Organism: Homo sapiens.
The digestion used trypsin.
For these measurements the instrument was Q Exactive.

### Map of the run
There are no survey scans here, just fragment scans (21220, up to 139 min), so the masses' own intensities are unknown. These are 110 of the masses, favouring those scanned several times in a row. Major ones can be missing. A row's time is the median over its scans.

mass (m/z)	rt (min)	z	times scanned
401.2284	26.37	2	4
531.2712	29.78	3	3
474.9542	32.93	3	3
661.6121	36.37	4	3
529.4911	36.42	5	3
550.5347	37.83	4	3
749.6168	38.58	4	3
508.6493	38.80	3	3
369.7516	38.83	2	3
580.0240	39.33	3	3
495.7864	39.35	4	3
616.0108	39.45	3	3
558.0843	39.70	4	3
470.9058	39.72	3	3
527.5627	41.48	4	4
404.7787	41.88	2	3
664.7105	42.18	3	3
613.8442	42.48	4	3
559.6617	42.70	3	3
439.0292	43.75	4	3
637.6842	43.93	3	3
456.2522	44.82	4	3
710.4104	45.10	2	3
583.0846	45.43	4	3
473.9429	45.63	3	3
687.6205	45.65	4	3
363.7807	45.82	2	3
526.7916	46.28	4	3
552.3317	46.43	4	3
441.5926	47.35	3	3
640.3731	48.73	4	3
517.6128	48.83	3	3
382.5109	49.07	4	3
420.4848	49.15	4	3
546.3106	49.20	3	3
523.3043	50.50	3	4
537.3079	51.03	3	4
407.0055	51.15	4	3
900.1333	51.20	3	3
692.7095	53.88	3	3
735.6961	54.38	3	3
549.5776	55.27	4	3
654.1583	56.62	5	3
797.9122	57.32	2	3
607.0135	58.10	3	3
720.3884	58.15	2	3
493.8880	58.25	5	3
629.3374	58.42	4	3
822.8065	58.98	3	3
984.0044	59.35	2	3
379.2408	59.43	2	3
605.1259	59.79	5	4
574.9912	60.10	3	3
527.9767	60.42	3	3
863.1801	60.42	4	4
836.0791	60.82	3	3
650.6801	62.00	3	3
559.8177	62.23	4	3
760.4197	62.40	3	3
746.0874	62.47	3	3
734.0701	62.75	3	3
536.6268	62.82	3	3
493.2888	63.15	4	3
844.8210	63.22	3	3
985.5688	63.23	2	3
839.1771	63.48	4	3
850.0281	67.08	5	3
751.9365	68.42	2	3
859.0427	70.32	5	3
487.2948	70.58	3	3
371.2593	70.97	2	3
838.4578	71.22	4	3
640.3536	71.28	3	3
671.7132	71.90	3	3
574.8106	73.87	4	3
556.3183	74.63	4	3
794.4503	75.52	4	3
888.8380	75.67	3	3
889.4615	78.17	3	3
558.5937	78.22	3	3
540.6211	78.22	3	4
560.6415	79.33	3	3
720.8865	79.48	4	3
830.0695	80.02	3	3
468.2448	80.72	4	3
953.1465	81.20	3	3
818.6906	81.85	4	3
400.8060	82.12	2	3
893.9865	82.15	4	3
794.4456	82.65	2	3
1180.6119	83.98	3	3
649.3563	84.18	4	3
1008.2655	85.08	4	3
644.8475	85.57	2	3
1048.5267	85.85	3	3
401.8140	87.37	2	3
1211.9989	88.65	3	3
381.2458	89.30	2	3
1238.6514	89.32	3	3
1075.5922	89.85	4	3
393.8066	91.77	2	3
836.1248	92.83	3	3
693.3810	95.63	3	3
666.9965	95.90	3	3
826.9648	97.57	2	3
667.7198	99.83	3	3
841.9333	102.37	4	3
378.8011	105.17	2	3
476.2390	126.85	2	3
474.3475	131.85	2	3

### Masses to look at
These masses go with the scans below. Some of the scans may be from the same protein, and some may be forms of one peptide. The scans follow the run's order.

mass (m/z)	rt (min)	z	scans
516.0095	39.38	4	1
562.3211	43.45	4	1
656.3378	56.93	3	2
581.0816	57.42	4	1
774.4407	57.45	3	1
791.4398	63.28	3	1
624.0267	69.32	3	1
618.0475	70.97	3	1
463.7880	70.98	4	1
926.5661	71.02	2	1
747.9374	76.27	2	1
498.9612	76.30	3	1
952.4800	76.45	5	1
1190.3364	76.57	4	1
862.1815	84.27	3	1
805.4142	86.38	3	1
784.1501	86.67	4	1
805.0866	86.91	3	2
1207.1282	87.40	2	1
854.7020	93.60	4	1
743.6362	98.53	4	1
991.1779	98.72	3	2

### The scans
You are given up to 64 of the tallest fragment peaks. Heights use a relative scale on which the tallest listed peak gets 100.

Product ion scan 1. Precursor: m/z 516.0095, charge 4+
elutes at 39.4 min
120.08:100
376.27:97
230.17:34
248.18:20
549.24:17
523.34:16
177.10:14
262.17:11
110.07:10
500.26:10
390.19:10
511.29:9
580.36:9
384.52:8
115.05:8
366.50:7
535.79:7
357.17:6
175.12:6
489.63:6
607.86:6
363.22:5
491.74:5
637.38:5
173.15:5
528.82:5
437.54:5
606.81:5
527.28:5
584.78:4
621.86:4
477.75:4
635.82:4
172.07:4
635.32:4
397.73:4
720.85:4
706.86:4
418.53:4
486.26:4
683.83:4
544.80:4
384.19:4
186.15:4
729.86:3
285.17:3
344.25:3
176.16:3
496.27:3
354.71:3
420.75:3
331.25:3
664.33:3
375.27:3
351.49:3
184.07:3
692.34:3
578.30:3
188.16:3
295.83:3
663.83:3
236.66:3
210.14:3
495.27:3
Ranked matches:
* (+229.16)-RRNS(+79.97)C(+57.02)NVGGGGGGFK(+229.16), probability 99%
Protein: 7SK snRNA methylphosphate capping enzyme (MEPCE, Q7L2J0)
Marked peaks:
* 115.05 = int GG
* 120.08 = F immonium
* 172.07 = int GGG
* 230.17 = tag ion
* 262.17 = y2++
* 363.22 = b4-H3PO4++
* 366.50 = b6+++
* 376.27 = y1
* 418.53 = b8+++
* 437.54 = b9+++
* 500.26 = b6-H3PO4++
* 523.34 = y2
* 549.24 = b6++
* 578.30 = b8-H3PO4++
* 580.36 = y3
* 606.81 = b9-H3PO4++
* 635.32 = b10-H3PO4++
* 635.82 = b10-H3PO4++ M+1
* 637.38 = y4
* 663.83 = b11-H3PO4++
* 664.33 = b11-H3PO4++ M+1
* 692.34 = b12-H3PO4++
* 720.85 = b13-H3PO4++

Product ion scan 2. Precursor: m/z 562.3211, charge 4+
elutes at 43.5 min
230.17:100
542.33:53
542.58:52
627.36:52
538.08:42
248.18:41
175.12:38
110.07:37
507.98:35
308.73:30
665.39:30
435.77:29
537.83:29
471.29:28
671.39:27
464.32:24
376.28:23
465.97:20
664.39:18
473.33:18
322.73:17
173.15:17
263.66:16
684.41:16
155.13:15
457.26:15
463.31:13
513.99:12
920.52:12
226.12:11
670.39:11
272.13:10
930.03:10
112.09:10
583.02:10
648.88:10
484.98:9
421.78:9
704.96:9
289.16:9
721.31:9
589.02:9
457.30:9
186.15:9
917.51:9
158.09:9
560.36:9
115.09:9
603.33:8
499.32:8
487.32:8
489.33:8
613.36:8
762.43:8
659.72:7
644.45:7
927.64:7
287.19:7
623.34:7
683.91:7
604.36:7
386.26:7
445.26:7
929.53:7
Ranked matches:
* (+229.16)-GK(+229.16)PEAPK(+229.16)GS(+79.97)PQINR, probability 99%
Protein: Transmembrane and coiled-coil domains protein 1 (TMCC1, O94876)
Marked peaks:
* 112.09 = R-NH3 immonium
* 158.09 = y1-NH3
* 175.12 = y1
* 230.17 = tag ion
* 272.13 = y2-NH3
* 287.19 = b1
* 289.16 = y2
* 322.73 = b2++
* 435.77 = b4++
* 465.97 = b7+++
* 471.29 = b5++
* 484.98 = b8+++
* 537.83 = p-H3PO4++++
* 538.08 = p-H3PO4++++ M+1
* 604.36 = y9-H3PO4++
* 627.36 = y5
* 644.45 = b2

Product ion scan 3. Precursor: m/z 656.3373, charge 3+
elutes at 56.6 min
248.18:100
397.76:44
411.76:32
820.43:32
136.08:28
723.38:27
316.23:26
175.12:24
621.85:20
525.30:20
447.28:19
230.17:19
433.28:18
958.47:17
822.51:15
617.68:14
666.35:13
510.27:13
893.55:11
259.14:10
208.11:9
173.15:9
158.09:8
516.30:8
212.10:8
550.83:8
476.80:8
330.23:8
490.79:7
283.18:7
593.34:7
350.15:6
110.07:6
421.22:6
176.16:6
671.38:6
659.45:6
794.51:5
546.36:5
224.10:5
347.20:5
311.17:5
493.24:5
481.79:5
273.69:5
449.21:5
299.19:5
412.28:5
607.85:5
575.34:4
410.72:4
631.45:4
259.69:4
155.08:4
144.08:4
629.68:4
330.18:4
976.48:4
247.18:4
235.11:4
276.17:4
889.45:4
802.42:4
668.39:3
Ranked matches:
* (+229.16)-TFEVPEENTAETITR with an M+1 precursor, probability 40%
* (+229.16)-SNRATAATAM(+15.99)NQRSSR, probability 15%
* (+229.16)-AETLMFSEHAVISM(+15.99)R, probability 10%
More than one peptide fits the precursor and some of the fragments.
Marked peaks, assuming the first:
* 158.09 = y1-NH3
* 175.12 = y1
* 230.17 = tag ion
* 259.14 = y2-NH3
* 276.17 = y2

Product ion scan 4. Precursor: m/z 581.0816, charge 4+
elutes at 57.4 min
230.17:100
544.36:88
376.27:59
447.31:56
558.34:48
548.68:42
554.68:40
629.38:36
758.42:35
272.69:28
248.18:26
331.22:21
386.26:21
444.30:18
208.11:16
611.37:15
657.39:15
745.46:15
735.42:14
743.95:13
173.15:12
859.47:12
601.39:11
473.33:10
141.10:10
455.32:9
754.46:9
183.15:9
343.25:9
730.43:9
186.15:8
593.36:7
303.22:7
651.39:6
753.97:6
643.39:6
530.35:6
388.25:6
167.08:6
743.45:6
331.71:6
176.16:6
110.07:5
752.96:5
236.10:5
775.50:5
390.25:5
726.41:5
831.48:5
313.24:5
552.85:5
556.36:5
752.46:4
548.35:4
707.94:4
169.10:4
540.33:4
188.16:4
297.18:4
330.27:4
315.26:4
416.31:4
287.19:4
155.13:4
Ranked matches:
* (+229.16)-TLNAETPK(+229.16)SS(+79.97)PLPAK(+229.16), probability 80%
* (+229.16)-TLNAETPK(+229.16)S(+79.97)SPLPAK(+229.16), probability 20%
These differ only in where the modification sits.
Protein: 7SK snRNA methylphosphate capping enzyme (MEPCE, Q7L2J0)
Marked peaks, assuming the first:
* 141.10 = int PA-CO
* 169.10 = int PA
* 230.17 = tag ion
* 272.69 = y3++
* 303.22 = a1
* 331.22 = b1
* 376.27 = y1
* 416.31 = a2
* 444.30 = b2
* 447.31 = y2
* 455.32 = int PK(+229.16)
* 530.35 = a3
* 540.33 = b3-H2O
* 544.36 = y3
* 556.36 = int TPK(+229.16)
* 558.34 = b3
* 601.39 = a4
* 611.37 = b4-H2O
* 629.38 = b4
* 643.39 = int TPK(+229.16)S
* 657.39 = b8++
* 730.43 = a5
* 735.42 = b10-H3PO4++
* 758.42 = b5
* 831.48 = a6
* 859.47 = b6

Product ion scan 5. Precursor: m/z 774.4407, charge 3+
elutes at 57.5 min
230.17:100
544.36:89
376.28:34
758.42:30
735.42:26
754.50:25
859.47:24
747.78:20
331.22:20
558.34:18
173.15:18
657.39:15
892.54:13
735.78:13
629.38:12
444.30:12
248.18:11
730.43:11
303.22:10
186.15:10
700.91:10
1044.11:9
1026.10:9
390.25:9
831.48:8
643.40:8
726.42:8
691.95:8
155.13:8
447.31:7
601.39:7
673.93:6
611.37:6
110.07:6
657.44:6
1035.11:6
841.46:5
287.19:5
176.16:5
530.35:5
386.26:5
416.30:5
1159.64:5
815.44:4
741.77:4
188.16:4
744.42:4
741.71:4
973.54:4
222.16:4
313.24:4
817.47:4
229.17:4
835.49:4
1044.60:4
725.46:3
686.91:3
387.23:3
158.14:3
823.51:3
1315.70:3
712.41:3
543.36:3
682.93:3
Ranked matches:
* (+229.16)-TLNAETPK(+229.16)SS(+79.97)PLPAK(+229.16), probability 98%
Protein: 7SK snRNA methylphosphate capping enzyme (MEPCE, Q7L2J0)
Marked peaks:
* 230.17 = tag ion
* 303.22 = a1
* 331.22 = b1
* 376.28 = y1
* 416.30 = a2
* 444.30 = b2
* 447.31 = y2
* 530.35 = a3
* 544.36 = y3
* 558.34 = b3
* 601.39 = a4
* 611.37 = b4-H2O
* 629.38 = b4
* 643.40 = int TPK(+229.16)S
* 657.39 = b8++
* 657.44 = y4
* 682.93 = y9-H3PO4++
* 700.91 = b9++
* 730.43 = a5
* 735.42 = b10-H3PO4++
* 741.77 = p-H3PO4+++
* 754.50 = y5
* 758.42 = b5
* 831.48 = a6
* 841.46 = b6-H2O
* 859.47 = b6

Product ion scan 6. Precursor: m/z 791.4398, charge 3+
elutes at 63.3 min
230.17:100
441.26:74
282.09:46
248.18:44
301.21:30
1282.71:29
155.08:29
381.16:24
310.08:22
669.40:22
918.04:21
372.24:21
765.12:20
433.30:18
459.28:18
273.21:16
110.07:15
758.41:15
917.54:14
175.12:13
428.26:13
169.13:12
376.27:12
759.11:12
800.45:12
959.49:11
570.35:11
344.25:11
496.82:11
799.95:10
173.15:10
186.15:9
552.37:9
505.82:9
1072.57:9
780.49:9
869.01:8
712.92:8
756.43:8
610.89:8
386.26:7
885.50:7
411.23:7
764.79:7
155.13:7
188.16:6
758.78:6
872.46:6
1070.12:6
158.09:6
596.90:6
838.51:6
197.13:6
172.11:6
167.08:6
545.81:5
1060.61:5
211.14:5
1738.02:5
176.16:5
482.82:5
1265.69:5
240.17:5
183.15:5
Ranked matches: unknown

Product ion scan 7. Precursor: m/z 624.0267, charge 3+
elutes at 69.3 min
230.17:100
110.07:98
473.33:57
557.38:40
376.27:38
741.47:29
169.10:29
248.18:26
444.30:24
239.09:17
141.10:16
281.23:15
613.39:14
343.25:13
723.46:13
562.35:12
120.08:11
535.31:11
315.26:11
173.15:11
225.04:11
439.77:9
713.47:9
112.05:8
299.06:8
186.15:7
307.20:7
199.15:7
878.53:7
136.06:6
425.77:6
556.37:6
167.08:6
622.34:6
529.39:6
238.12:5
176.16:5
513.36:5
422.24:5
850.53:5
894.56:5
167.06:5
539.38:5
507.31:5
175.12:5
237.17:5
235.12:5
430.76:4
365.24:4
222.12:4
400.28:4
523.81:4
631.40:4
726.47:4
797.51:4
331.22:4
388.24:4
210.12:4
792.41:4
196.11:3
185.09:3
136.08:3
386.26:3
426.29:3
Ranked matches:
* (+229.16)-ITLPSHPALGT(+79.97)PK(+229.16), probability 99%
Protein: Histone deacetylase complex subunit SAP130 (SAP130, Q9H0E3)
Marked peaks:
* 110.07 = H immonium
* 141.10 = int PA-CO
* 167.08 = int PS-H2O
* 169.10 = int PA
* 185.09 = int PS
* 230.17 = tag ion
* 235.12 = int HP
* 237.17 = y2++
* 307.20 = y4-H3PO4++
* 315.26 = a1
* 343.25 = b1
* 376.27 = y1
* 426.29 = b2-H2O
* 430.76 = b6-H2O++
* 439.77 = b6++
* 444.30 = b2
* 473.33 = y2
* 523.81 = b8++
* 529.39 = a3
* 539.38 = b3-H2O
* 556.37 = y3-H3PO4
* 557.38 = b3
* 613.39 = y4-H3PO4
* 713.47 = a5
* 723.46 = b5-H2O
* 726.47 = y5-H3PO4
* 741.47 = b5
* 797.51 = y6-H3PO4
* 850.53 = a6
* 878.53 = b6
* 894.56 = y7-H3PO4

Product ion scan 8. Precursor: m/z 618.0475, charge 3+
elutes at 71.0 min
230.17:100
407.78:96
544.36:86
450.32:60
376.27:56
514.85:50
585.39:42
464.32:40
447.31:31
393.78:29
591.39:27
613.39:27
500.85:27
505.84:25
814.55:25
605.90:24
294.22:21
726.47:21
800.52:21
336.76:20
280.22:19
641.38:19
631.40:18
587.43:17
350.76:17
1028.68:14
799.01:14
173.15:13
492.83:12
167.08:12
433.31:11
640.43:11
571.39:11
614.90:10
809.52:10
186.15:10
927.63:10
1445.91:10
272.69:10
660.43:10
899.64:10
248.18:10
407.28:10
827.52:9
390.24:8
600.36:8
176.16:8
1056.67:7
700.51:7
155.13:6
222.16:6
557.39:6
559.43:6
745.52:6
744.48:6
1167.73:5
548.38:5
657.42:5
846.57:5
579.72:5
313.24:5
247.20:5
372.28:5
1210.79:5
Ranked matches:
* (+229.16)-K(+229.16)LNLTLS(+79.97)PAK(+229.16), probability 95%
Protein: CASP8-associated protein 2 (CASP8AP2, Q9UKL3)
Marked peaks:
* 230.17 = tag ion
* 272.69 = y3++
* 294.22 = b1++
* 350.76 = b2++
* 376.27 = y1
* 407.78 = b3++
* 447.31 = y2
* 464.32 = b4++
* 505.84 = b5-H2O++
* 514.85 = b5++
* 544.36 = y3
* 559.43 = a1
* 571.39 = b6++
* 585.39 = p-H3PO4+++
* 587.43 = b1
* 605.90 = b7-H3PO4++
* 613.39 = y4-H3PO4
* 700.51 = b2
* 726.47 = y5-H3PO4
* 814.55 = b3
* 827.52 = y6-H3PO4
* 899.64 = a4
* 927.63 = b4
* 1028.68 = b5
* 1167.73 = y9-H3PO4
* 1210.79 = b7-H3PO4

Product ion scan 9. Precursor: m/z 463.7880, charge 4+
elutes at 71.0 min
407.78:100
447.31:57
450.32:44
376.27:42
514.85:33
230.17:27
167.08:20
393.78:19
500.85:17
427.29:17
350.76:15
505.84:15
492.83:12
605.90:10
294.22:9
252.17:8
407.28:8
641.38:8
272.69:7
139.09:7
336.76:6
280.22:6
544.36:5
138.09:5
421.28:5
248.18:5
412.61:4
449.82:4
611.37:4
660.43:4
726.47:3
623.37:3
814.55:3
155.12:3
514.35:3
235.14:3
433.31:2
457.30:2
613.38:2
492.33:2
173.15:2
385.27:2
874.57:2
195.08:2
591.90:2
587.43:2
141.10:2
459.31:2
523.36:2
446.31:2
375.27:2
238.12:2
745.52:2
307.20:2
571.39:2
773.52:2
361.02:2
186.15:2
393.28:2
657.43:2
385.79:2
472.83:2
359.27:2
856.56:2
Same neutral mass as scan 8, at another charge and at about the same time. The peaks in common include that scan's b3, b3++, b5++, b6++, y1, y2, y3 and y3++.
Ranked matches:
* (+229.16)-K(+229.16)LNLTLS(+79.97)PAK(+229.16), probability 95%
Protein: CASP8-associated protein 2 (CASP8AP2, Q9UKL3)
Marked peaks:
* 230.17 = tag ion
* 272.69 = y3++
* 294.22 = b1++
* 307.20 = y4-H3PO4++
* 350.76 = b2++
* 376.27 = y1
* 407.78 = b3++
* 447.31 = y2
* 505.84 = b5-H2O++
* 514.85 = b5++
* 544.36 = y3
* 571.39 = b6++
* 587.43 = b1
* 605.90 = b7-H3PO4++
* 613.38 = y4-H3PO4
* 726.47 = y5-H3PO4
* 814.55 = b3

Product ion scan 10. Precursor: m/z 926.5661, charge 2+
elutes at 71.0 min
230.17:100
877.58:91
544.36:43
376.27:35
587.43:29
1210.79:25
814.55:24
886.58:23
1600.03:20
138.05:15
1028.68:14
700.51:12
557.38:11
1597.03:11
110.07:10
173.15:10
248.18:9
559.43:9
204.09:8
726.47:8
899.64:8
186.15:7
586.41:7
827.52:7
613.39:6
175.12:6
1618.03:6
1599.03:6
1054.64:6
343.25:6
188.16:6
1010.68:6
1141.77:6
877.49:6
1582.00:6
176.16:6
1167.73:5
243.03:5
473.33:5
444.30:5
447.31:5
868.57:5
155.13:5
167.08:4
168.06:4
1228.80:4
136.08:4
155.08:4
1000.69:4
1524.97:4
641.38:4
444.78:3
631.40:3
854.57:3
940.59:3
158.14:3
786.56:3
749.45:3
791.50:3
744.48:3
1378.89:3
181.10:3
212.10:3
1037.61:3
Same neutral mass as scan 8, at another charge and at about the same time. Recurring here: scan 8's b1, b2, b3, b5, y1, y2 and y3.
Ranked matches:
* (+229.16)-K(+229.16)LNLTLS(+79.97)PAK(+229.16), probability 99%
Protein: CASP8-associated protein 2 (CASP8AP2, Q9UKL3)
Marked peaks:
* 230.17 = tag ion
* 376.27 = y1
* 447.31 = y2
* 544.36 = y3
* 559.43 = a1
* 587.43 = b1
* 613.39 = y4-H3PO4
* 700.51 = b2
* 726.47 = y5-H3PO4
* 786.56 = a3
* 814.55 = b3
* 827.52 = y6-H3PO4
* 877.58 = p-H3PO4++
* 940.59 = y7-H3PO4
* 1000.69 = a5
* 1010.68 = b5-H2O
* 1028.68 = b5
* 1054.64 = y8-H3PO4
* 1141.77 = b6
* 1167.73 = y9-H3PO4
* 1210.79 = b7-H3PO4
* 1378.89 = b9-H3PO4

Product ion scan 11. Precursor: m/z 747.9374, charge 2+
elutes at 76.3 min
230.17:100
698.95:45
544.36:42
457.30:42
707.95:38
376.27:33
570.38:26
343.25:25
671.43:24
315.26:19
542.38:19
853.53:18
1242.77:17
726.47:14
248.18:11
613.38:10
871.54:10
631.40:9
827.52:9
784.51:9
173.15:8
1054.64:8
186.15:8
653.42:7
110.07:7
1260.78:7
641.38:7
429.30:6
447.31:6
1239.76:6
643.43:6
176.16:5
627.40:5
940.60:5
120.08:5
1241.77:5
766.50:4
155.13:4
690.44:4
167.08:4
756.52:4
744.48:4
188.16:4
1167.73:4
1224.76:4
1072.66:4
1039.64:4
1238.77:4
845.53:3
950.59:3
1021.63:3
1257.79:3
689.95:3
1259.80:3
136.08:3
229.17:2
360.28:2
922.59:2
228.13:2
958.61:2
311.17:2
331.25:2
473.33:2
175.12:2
Relative to scan 10, the neutral mass is about 357.26 Da lighter. Recurring here: scan 10's y1, y2 and y3. Moved by the same mass: scan 10's b2 to 343.25 (b1 here), b3 to 457.30 (b2 here), b5 to 671.43 (b4 here), b6 to 784.51 (b5 here).
Ranked matches:
* (+229.16)-LNLTLS(+79.97)PAK(+229.16), probability 99%
Protein: CASP8-associated protein 2 (CASP8AP2, Q9UKL3)
Marked peaks:
* 228.13 = int NL
* 230.17 = tag ion
* 315.26 = a1
* 343.25 = b1
* 376.27 = y1
* 429.30 = a2
* 447.31 = y2
* 457.30 = b2
* 542.38 = a3
* 544.36 = y3
* 570.38 = b3
* 613.38 = y4-H3PO4
* 643.43 = a4
* 653.42 = b4-H2O
* 671.43 = b4
* 698.95 = p-H3PO4++
* 726.47 = y5-H3PO4
* 756.52 = a5
* 766.50 = b5-H2O
* 784.51 = b5
* 827.52 = y6-H3PO4
* 853.53 = b6-H3PO4
* 940.60 = y7-H3PO4
* 950.59 = b7-H3PO4
* 1021.63 = b8-H3PO4
* 1054.64 = y8-H3PO4

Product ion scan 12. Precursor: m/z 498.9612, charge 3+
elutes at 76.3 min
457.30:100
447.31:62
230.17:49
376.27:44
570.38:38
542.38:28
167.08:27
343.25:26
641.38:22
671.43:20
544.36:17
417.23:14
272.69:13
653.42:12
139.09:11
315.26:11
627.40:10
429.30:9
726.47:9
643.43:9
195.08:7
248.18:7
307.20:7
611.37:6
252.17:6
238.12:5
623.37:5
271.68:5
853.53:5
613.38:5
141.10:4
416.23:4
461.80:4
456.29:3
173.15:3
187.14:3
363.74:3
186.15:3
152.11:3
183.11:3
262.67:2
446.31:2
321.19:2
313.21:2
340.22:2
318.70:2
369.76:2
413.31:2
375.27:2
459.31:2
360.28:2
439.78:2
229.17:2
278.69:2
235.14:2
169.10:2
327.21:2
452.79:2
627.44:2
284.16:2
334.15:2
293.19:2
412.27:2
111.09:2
Same neutral mass as scan 11, at another charge and at about the same time. The peaks in common include scan 11's b1, b2, b3, b4, y1, y2 and y3.
Ranked matches:
* (+229.16)-LNLTLS(+79.97)PAK(+229.16), probability 99%
Protein: CASP8-associated protein 2 (CASP8AP2, Q9UKL3)
Marked peaks:
* 141.10 = int PA-CO
* 169.10 = int PA
* 230.17 = tag ion
* 272.69 = y3++
* 307.20 = y4-H3PO4++
* 315.26 = a1
* 343.25 = b1
* 363.74 = y5-H3PO4++
* 376.27 = y1
* 429.30 = a2
* 447.31 = y2
* 457.30 = b2
* 542.38 = a3
* 544.36 = y3
* 570.38 = b3
* 613.38 = y4-H3PO4
* 643.43 = a4
* 653.42 = b4-H2O
* 671.43 = b4
* 726.47 = y5-H3PO4
* 853.53 = b6-H3PO4

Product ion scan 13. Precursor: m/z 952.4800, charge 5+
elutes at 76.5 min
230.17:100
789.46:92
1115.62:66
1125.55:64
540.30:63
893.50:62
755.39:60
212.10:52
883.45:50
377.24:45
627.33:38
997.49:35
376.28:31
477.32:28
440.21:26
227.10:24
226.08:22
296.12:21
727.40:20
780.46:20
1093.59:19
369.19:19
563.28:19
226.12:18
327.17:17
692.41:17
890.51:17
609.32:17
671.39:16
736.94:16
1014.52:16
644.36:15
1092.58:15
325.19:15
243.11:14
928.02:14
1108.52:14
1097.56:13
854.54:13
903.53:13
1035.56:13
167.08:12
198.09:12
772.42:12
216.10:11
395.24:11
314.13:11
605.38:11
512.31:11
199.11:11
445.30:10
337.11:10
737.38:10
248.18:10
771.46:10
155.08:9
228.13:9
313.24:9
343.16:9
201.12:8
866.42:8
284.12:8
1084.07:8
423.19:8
Ranked matches:
* (+229.16)-FYSQQNQPNLDTQSGPESLLNSQS(+79.97)PESK(+229.16)PQTPSQTK(+229.16), probability 95%
Protein: Zinc finger MYM-type protein 3 (ZMYM3, Q14202)
Marked peaks:
* 155.08 = int GP
* 198.09 = int SQ-H2O
* 199.11 = int TP
* 201.12 = int SL
* 212.10 = int PN
* 216.10 = int SQ
* 226.12 = int QP
* 227.10 = int PE
* 228.13 = int NL
* 230.17 = tag ion
* 243.11 = int QN
* 284.12 = int GPE
* 296.12 = int PES-H2O
* 314.13 = int PES
* 325.19 = int PNL
* 327.17 = int PQT
* 343.16 = int NLD
* 376.28 = y1
* 377.24 = b1
* 395.24 = y5++
* 440.21 = int PNLD
* 445.30 = int SK(+229.16)
* 477.32 = y2
* 512.31 = a2
* 540.30 = b2
* 605.38 = y3
* 609.32 = b3-H2O
* 627.33 = b3
* 671.39 = int PESK(+229.16)
* 692.41 = y4
* 727.40 = a4
* 736.94 = y9++
* 737.38 = b4-H2O
* 755.39 = b4
* 771.46 = y5-H2O
* 780.46 = y10++
* 789.46 = y5
* 866.42 = b5-NH3
* 883.45 = b5
* 890.51 = y6
* 893.50 = y12++
* 928.02 = y13-H3PO4++
* 997.49 = b6
* 1035.56 = y15-H3PO4++
* 1092.58 = y16-H3PO4++
* 1097.56 = a7
* 1108.52 = b7-NH3
* 1115.62 = y8
* 1125.55 = b7

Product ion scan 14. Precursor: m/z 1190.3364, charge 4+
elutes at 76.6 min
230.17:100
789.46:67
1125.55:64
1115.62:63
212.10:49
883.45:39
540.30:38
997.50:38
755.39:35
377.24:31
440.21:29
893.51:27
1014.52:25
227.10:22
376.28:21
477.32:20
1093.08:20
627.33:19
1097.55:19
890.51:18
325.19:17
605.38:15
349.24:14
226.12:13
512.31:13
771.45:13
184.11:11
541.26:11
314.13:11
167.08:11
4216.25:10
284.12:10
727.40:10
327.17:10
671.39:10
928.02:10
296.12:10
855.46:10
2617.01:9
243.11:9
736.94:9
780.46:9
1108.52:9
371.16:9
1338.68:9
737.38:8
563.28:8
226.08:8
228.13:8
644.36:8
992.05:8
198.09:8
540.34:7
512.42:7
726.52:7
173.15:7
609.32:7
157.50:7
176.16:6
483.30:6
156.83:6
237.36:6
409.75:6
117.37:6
The same neutral mass as scan 13, at another charge and at about the same time. Shared peaks include scan 13's y2, y3, y5, y6, y8, y9++, y10++ and y12++.
Ranked matches:
* (+229.16)-FYSQQNQPNLDTQSGPESLLNSQS(+79.97)PESK(+229.16)PQTPSQTK(+229.16), probability 90%
Protein: Zinc finger MYM-type protein 3 (ZMYM3, Q14202)
Marked peaks:
* 184.11 = int PN-CO
* 212.10 = int PN
* 226.12 = int QP
* 227.10 = int PE
* 228.13 = int NL
* 230.17 = tag ion
* 243.11 = int QN
* 284.12 = int GPE
* 296.12 = int PES-H2O
* 314.13 = int PES
* 325.19 = int PNL
* 327.17 = int PQT
* 349.24 = a1
* 371.16 = int SGPE
* 376.28 = y1
* 377.24 = b1
* 440.21 = int PNLD
* 477.32 = y2
* 512.31 = a2
* 540.30 = b2
* 541.26 = int PNLDT
* 605.38 = y3
* 609.32 = b3-H2O
* 627.33 = b3
* 671.39 = int PESK(+229.16)
* 727.40 = a4
* 736.94 = y9++
* 737.38 = b4-H2O
* 755.39 = b4
* 771.45 = y5-H2O
* 780.46 = y10++
* 789.46 = y5
* 855.46 = a5
* 883.45 = b5
* 890.51 = y6
* 893.51 = y12++
* 928.02 = y13-H3PO4++
* 992.05 = y14-H3PO4++
* 997.50 = b6
* 1108.52 = b7-NH3
* 1115.62 = y8
* 1125.55 = b7

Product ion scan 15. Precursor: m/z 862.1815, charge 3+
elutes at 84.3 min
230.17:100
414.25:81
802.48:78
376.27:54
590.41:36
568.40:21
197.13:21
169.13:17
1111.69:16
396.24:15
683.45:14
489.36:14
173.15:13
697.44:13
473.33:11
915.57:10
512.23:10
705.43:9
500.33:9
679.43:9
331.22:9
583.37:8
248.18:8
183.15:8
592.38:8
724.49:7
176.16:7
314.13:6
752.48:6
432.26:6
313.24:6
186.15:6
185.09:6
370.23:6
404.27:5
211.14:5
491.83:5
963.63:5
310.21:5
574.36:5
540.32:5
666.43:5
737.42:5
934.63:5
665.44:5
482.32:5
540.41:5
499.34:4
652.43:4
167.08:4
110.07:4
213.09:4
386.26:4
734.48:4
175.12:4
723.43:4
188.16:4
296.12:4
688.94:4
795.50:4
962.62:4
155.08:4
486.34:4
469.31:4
Ranked matches:
* (+229.16)-TTPLK(+229.16)PS(+79.97)PLPVIPDTIK(+229.16), probability 80%
* (+229.16)-TT(+79.97)PLK(+229.16)PSPLPVIPDTIK(+229.16), probability 20%
These differ only in where the modification sits.
Protein: E3 ubiquitin-protein ligase HUWE1 (HUWE1, Q7Z6Z7)
Marked peaks, assuming the first:
* 169.13 = int PV-CO
* 183.15 = int PL-CO
* 185.09 = int PD-CO
* 197.13 = int PV
* 211.14 = int PL
* 213.09 = int PD
* 230.17 = tag ion
* 296.12 = int PDT-H2O
* 310.21 = int LPV
* 314.13 = int PDT
* 331.22 = b1
* 376.27 = y1
* 404.27 = a2
* 414.25 = b2-H2O
* 432.26 = b2
* 489.36 = y2
* 500.33 = b5++
* 568.40 = int PLK(+229.16)
* 583.37 = b7-H3PO4++
* 590.41 = y3
* 705.43 = y4
* 737.42 = b9++
* 802.48 = y5
* 915.57 = y6
* 1111.69 = y8

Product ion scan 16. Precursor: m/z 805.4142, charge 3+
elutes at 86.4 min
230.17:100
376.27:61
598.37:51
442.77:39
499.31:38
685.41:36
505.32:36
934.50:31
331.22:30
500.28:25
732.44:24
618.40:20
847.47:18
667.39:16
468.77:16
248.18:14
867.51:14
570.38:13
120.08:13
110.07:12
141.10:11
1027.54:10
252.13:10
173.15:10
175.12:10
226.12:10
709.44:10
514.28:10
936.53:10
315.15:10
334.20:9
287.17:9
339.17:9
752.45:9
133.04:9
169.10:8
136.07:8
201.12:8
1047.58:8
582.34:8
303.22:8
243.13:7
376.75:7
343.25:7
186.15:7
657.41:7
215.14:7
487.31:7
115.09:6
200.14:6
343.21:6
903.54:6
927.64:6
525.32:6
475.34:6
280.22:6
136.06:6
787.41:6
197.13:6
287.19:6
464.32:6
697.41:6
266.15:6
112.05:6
Ranked matches:
* (+229.16)-TPAVSISC(+57.02)LELS(+79.97)N(+0.98)NLEK(+229.16), probability 65%
* (+229.16)-TPAVSIS(+79.97)C(+57.02)LELSNNLEK(+229.16) with an M+1 precursor, probability 25%
Protein: Proton-coupled zinc antiporter SLC30A1 (SLC30A1, Q9Y6M5)
Marked peaks, assuming the first:
* 133.04 = C(cam) immonium
* 230.17 = tag ion
* 303.22 = a1
* 331.22 = b1
* 376.27 = y1
* 487.31 = y2-H2O
* 499.31 = b3
* 505.32 = y2
* 570.38 = a4
* 598.37 = b4
* 618.40 = y3
* 657.41 = a5
* 667.39 = b5-H2O
* 685.41 = b5
* 732.44 = y4
* 847.47 = y5
* 867.51 = b7-H2O
* 1027.54 = b8-H2O

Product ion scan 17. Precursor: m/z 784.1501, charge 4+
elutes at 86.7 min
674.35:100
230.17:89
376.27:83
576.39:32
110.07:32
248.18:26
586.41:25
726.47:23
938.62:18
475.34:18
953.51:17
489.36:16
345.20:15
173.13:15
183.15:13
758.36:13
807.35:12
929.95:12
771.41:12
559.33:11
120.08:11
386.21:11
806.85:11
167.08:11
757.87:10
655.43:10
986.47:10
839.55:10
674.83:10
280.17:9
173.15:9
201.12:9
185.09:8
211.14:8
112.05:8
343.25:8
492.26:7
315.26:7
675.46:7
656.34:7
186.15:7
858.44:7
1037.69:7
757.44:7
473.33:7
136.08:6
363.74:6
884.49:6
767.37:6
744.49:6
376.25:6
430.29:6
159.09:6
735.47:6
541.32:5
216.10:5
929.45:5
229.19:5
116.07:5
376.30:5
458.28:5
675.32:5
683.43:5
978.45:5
Ranked matches:
* (+229.16)-DITDPLSLNTC(+57.02)TDEGHVVLAS(+79.97)PLK(+229.16), probability 99%
Protein: 7SK snRNA methylphosphate capping enzyme (MEPCE, Q7L2J0)
Marked peaks:
* 110.07 = H immonium
* 173.13 = int LS-CO
* 183.15 = int PL-CO
* 201.12 = int LS
* 211.14 = int PL
* 216.10 = int NT
* 230.17 = tag ion
* 345.20 = b1
* 363.74 = y5-H3PO4++
* 376.27 = y1
* 430.29 = a2
* 458.28 = b2
* 489.36 = y2
* 541.32 = b3-H2O
* 559.33 = b3
* 586.41 = y3
* 655.43 = y4-H3PO4
* 656.34 = b4-H2O
* 674.35 = b4
* 726.47 = y5-H3PO4
* 771.41 = b5
* 839.55 = y6-H3PO4
* 884.49 = b6
* 938.62 = y7-H3PO4
* 953.51 = b7-H2O
* 1037.69 = y8-H3PO4

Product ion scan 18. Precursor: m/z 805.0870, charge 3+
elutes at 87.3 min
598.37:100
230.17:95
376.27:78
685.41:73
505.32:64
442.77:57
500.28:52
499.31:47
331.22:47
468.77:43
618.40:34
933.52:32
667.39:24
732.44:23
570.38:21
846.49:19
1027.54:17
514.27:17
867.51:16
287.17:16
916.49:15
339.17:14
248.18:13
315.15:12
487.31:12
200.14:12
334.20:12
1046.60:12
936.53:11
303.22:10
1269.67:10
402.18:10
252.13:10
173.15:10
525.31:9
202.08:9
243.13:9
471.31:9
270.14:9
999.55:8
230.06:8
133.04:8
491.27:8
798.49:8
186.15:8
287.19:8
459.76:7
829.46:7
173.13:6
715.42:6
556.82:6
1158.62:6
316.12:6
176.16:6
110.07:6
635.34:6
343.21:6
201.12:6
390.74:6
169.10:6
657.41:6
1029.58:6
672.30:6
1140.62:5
Ranked matches:
* (+229.16)-TPAVSIS(+79.97)C(+57.02)LELSNNLEK(+229.16), probability 99%
Protein: Proton-coupled zinc antiporter SLC30A1 (SLC30A1, Q9Y6M5)
Marked peaks:
* 133.04 = C(cam) immonium
* 169.10 = int PA
* 173.13 = int SI-CO
* 201.12 = int SI
* 202.08 = int SN
* 230.17 = tag ion
* 243.13 = int LE
* 303.22 = a1
* 316.12 = int SNN
* 331.22 = b1
* 376.27 = y1
* 471.31 = a3
* 487.31 = y2-H2O
* 499.31 = b3
* 505.32 = y2
* 570.38 = a4
* 598.37 = b4
* 618.40 = y3
* 657.41 = a5
* 667.39 = b5-H2O
* 685.41 = b5
* 715.42 = y4-NH3
* 732.44 = y4
* 798.49 = b6
* 829.46 = y5-NH3
* 846.49 = y5
* 867.51 = b7-H3PO4
* 916.49 = y6-NH3
* 933.52 = y6
* 1027.54 = b8-H3PO4
* 1029.58 = y7-NH3
* 1046.60 = y7
* 1140.62 = b9-H3PO4
* 1158.62 = y8-NH3
* 1269.67 = b10-H3PO4

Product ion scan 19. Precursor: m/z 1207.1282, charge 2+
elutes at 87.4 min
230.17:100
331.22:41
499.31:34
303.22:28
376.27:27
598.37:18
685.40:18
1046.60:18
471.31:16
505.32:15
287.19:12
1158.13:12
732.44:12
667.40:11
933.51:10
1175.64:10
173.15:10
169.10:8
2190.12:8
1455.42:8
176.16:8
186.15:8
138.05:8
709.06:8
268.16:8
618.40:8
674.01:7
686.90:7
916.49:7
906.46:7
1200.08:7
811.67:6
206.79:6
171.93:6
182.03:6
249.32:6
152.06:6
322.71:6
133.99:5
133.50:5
The same neutral mass as scan 18, at another charge and at about the same time. Recurring here: scan 18's b4, b5, y1, y2, y3, y4, y6 and y7.
Ranked matches:
* (+229.16)-TPAVSIS(+79.97)C(+57.02)LELSNNLEK(+229.16), probability 95%
Protein: Proton-coupled zinc antiporter SLC30A1 (SLC30A1, Q9Y6M5)
Marked peaks:
* 169.10 = int PA
* 230.17 = tag ion
* 268.16 = int PAV
* 303.22 = a1
* 331.22 = b1
* 376.27 = y1
* 471.31 = a3
* 499.31 = b3
* 505.32 = y2
* 598.37 = b4
* 618.40 = y3
* 667.40 = b5-H2O
* 685.40 = b5
* 732.44 = y4
* 916.49 = y6-NH3
* 933.51 = y6
* 1046.60 = y7
* 1158.13 = p-H3PO4++
* 1175.64 = y8

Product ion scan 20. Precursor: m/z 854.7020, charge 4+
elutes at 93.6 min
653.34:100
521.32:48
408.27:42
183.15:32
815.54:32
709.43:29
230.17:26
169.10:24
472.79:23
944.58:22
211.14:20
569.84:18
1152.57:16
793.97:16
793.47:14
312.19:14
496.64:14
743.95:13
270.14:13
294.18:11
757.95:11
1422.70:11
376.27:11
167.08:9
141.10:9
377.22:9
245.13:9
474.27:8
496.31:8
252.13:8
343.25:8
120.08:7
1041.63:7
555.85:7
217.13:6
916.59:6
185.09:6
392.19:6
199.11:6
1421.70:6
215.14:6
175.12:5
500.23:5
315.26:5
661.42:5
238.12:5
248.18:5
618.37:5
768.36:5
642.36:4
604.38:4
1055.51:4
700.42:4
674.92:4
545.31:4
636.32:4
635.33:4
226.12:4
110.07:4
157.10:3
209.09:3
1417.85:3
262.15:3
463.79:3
Ranked matches:
* (+229.16)-IK(+229.16)DEPPPLS(+79.97)PAPLTPATPSSLDPFFSR, probability 99%
Protein: E3 ubiquitin-protein ligase HUWE1 (HUWE1, Q7Z6Z7)
Marked peaks:
* 120.08 = F immonium
* 141.10 = int PA-CO
* 157.10 = int PS-CO
* 167.08 = int PS-H2O
* 169.10 = int PA
* 175.12 = y1
* 183.15 = int PL-CO
* 185.09 = int PS
* 199.11 = int TP
* 211.14 = int PL
* 215.14 = int LT
* 217.13 = int PF-CO
* 230.17 = tag ion
* 245.13 = int PF
* 252.13 = int TPA-H2O
* 262.15 = y2
* 270.14 = int TPA
* 294.18 = int PLT-H2O
* 312.19 = int PLT
* 315.26 = a1
* 343.25 = b1
* 392.19 = y3-NH3
* 408.27 = b3++
* 463.79 = b4-H2O++
* 472.79 = b4++
* 500.23 = int PSSLD
* 521.32 = b5++
* 569.84 = b6++
* 618.37 = b7++
* 635.33 = y5-H2O
* 636.32 = y5-NH3
* 653.34 = y5
* 674.92 = b8++
* 709.43 = b9-H3PO4++
* 757.95 = b10-H3PO4++
* 768.36 = y6
* 793.47 = b11-H3PO4++
* 793.97 = b11-H3PO4++ M+1
* 815.54 = b3
* 916.59 = a4
* 944.58 = b4
* 1041.63 = b5
* 1055.51 = y9
* 1152.57 = y10
* 1417.85 = b9-H3PO4
* 1421.70 = y13
* 1422.70 = y13 M+1

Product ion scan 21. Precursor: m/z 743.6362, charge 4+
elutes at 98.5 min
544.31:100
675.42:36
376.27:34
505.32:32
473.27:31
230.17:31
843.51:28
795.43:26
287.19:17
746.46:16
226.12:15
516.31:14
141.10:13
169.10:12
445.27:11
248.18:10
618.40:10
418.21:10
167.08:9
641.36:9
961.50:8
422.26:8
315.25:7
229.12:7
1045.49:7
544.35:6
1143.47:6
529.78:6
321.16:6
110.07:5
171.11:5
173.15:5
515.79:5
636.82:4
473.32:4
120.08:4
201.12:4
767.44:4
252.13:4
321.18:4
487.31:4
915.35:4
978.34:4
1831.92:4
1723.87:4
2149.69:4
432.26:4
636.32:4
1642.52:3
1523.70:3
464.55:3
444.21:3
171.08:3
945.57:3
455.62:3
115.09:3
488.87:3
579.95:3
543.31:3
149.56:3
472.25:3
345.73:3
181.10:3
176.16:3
Ranked matches:
* (+229.16)-GWAPPGPS(+79.97)PSSGALDLLDTPAGLEK(+229.16), probability 95%
Protein: Zinc finger MYM-type protein 3 (ZMYM3, Q14202)
Marked peaks:
* 141.10 = int AP-CO
* 169.10 = int AP
* 171.11 = int GL
* 201.12 = int LD-CO
* 226.12 = int PAG
* 229.12 = int LD
* 230.17 = tag ion
* 252.13 = int PPG
* 287.19 = b1
* 376.27 = y1
* 422.26 = y6++
* 445.27 = a2
* 473.27 = b2
* 487.31 = y2-H2O
* 505.32 = y2
* 516.31 = a3
* 544.31 = b3
* 618.40 = y3
* 641.36 = b4
* 675.42 = y4
* 746.46 = y5
* 767.44 = a6
* 795.43 = b6
* 843.51 = y6
* 961.50 = b8-H3PO4

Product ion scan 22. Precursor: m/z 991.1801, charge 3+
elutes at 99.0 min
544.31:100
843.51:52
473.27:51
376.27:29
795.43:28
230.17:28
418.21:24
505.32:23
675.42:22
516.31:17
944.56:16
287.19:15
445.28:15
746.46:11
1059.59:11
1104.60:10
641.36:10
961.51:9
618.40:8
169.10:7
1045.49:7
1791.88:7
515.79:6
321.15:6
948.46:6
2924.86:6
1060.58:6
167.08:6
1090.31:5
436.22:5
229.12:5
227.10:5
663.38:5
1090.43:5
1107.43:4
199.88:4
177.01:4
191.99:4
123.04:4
Same neutral mass as scan 21, in a different charge state and at about the same time. The peaks in common include that scan's b4, b6, y1, y2, y3, y4, y5 and y6.
Ranked matches:
* (+229.16)-GWAPPGPS(+79.97)PSSGALDLLDTPAGLEK(+229.16), probability 85%
* (+229.16)-GWAPPGPSPSS(+79.97)GALDLLDTPAGLEK(+229.16), probability 5%
* (+229.16)-GWAPPGPSPS(+79.97)SGALDLLDTPAGLEK(+229.16), probability 5%
These differ only in where the modification sits.
Protein: Zinc finger MYM-type protein 3 (ZMYM3, Q14202)
Marked peaks, assuming the first:
* 169.10 = int AP
* 229.12 = int LD
* 230.17 = tag ion
* 287.19 = b1
* 376.27 = y1
* 445.28 = a2
* 473.27 = b2
* 505.32 = y2
* 516.31 = a3
* 544.31 = b3
* 618.40 = y3
* 641.36 = b4
* 675.42 = y4
* 746.46 = y5
* 795.43 = b6
* 843.51 = y6
* 944.56 = y7
* 961.51 = b8-H3PO4
* 1059.59 = y8

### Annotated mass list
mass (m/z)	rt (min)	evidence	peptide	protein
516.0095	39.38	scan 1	(+229.16)-RRNS(+79.97)C(+57.02)NVGGGGGGFK(+229.16)	MEPCE
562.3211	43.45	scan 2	(+229.16)-GK(+229.16)PEAPK(+229.16)GS(+79.97)PQINR	TMCC1
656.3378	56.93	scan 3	(+229.16)-TFEVPEENTAETITR with an M+1 precursor (only a guess)	-
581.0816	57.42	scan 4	(+229.16)-TLNAETPK(+229.16)SS(+79.97)PLPAK(+229.16) (site uncertain)	MEPCE
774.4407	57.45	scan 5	(+229.16)-TLNAETPK(+229.16)SS(+79.97)PLPAK(+229.16)	MEPCE
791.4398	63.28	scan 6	unknown	-
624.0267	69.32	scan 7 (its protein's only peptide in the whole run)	(+229.16)-ITLPSHPALGT(+79.97)PK(+229.16)	SAP130 (rests on one peptide)
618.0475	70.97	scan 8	(+229.16)-K(+229.16)LNLTLS(+79.97)PAK(+229.16)	CASP8AP2
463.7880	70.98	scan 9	(+229.16)-K(+229.16)LNLTLS(+79.97)PAK(+229.16)	CASP8AP2
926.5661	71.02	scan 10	(+229.16)-K(+229.16)LNLTLS(+79.97)PAK(+229.16)	CASP8AP2
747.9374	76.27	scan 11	(+229.16)-LNLTLS(+79.97)PAK(+229.16)	CASP8AP2
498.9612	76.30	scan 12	(+229.16)-LNLTLS(+79.97)PAK(+229.16)	CASP8AP2
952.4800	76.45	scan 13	(+229.16)-FYSQQNQPNLDTQSGPESLLNSQS(+79.97)PESK(+229.16)PQTPSQTK(+229.16)	ZMYM3
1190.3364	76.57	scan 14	(+229.16)-FYSQQNQPNLDTQSGPESLLNSQS(+79.97)PESK(+229.16)PQTPSQTK(+229.16)	ZMYM3
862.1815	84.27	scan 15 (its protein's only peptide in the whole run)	(+229.16)-TTPLK(+229.16)PS(+79.97)PLPVIPDTIK(+229.16) (site uncertain)	HUWE1 (rests on one peptide)
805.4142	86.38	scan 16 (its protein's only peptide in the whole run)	(+229.16)-TPAVSISC(+57.02)LELS(+79.97)N(+0.98)NLEK(+229.16) (modification uncertain)	SLC30A1 (rests on one peptide)
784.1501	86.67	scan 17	(+229.16)-DITDPLSLNTC(+57.02)TDEGHVVLAS(+79.97)PLK(+229.16)	MEPCE
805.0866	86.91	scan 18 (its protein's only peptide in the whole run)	(+229.16)-TPAVSIS(+79.97)C(+57.02)LELSNNLEK(+229.16)	SLC30A1 (rests on one peptide)
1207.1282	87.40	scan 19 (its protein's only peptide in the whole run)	(+229.16)-TPAVSIS(+79.97)C(+57.02)LELSNNLEK(+229.16)	SLC30A1 (rests on one peptide)
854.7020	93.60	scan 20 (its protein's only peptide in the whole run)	(+229.16)-IK(+229.16)DEPPPLS(+79.97)PAPLTPATPSSLDPFFSR	HUWE1 (rests on one peptide)
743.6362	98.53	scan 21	(+229.16)-GWAPPGPS(+79.97)PSSGALDLLDTPAGLEK(+229.16)	ZMYM3
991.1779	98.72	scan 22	(+229.16)-GWAPPGPS(+79.97)PSSGALDLLDTPAGLEK(+229.16) (site uncertain)	ZMYM3

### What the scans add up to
- Scans 1, 4, 5 and 17: 3 peptides of 7SK snRNA methylphosphate capping enzyme (MEPCE, Q7L2J0). These scans cover residues 149-163, 208-222 and 234-257 of its 689 residues.
- Scans 8, 9, 10, 11 and 12: 2 peptides of CASP8-associated protein 2 (CASP8AP2, Q9UKL3). These scans cover residues 561-570 of its 1982 residues.
- Scans 13, 14, 21 and 22: 2 peptides of Zinc finger MYM-type protein 3 (ZMYM3, Q14202). These scans cover residues 44-68 and 751-786 of its 1370 residues.
- Scans 15 and 20: 2 peptides of E3 ubiquitin-protein ligase HUWE1 (HUWE1, Q7Z6Z7). These scans cover residues 1927-1943 and 3911-3937 of its 4374 residues.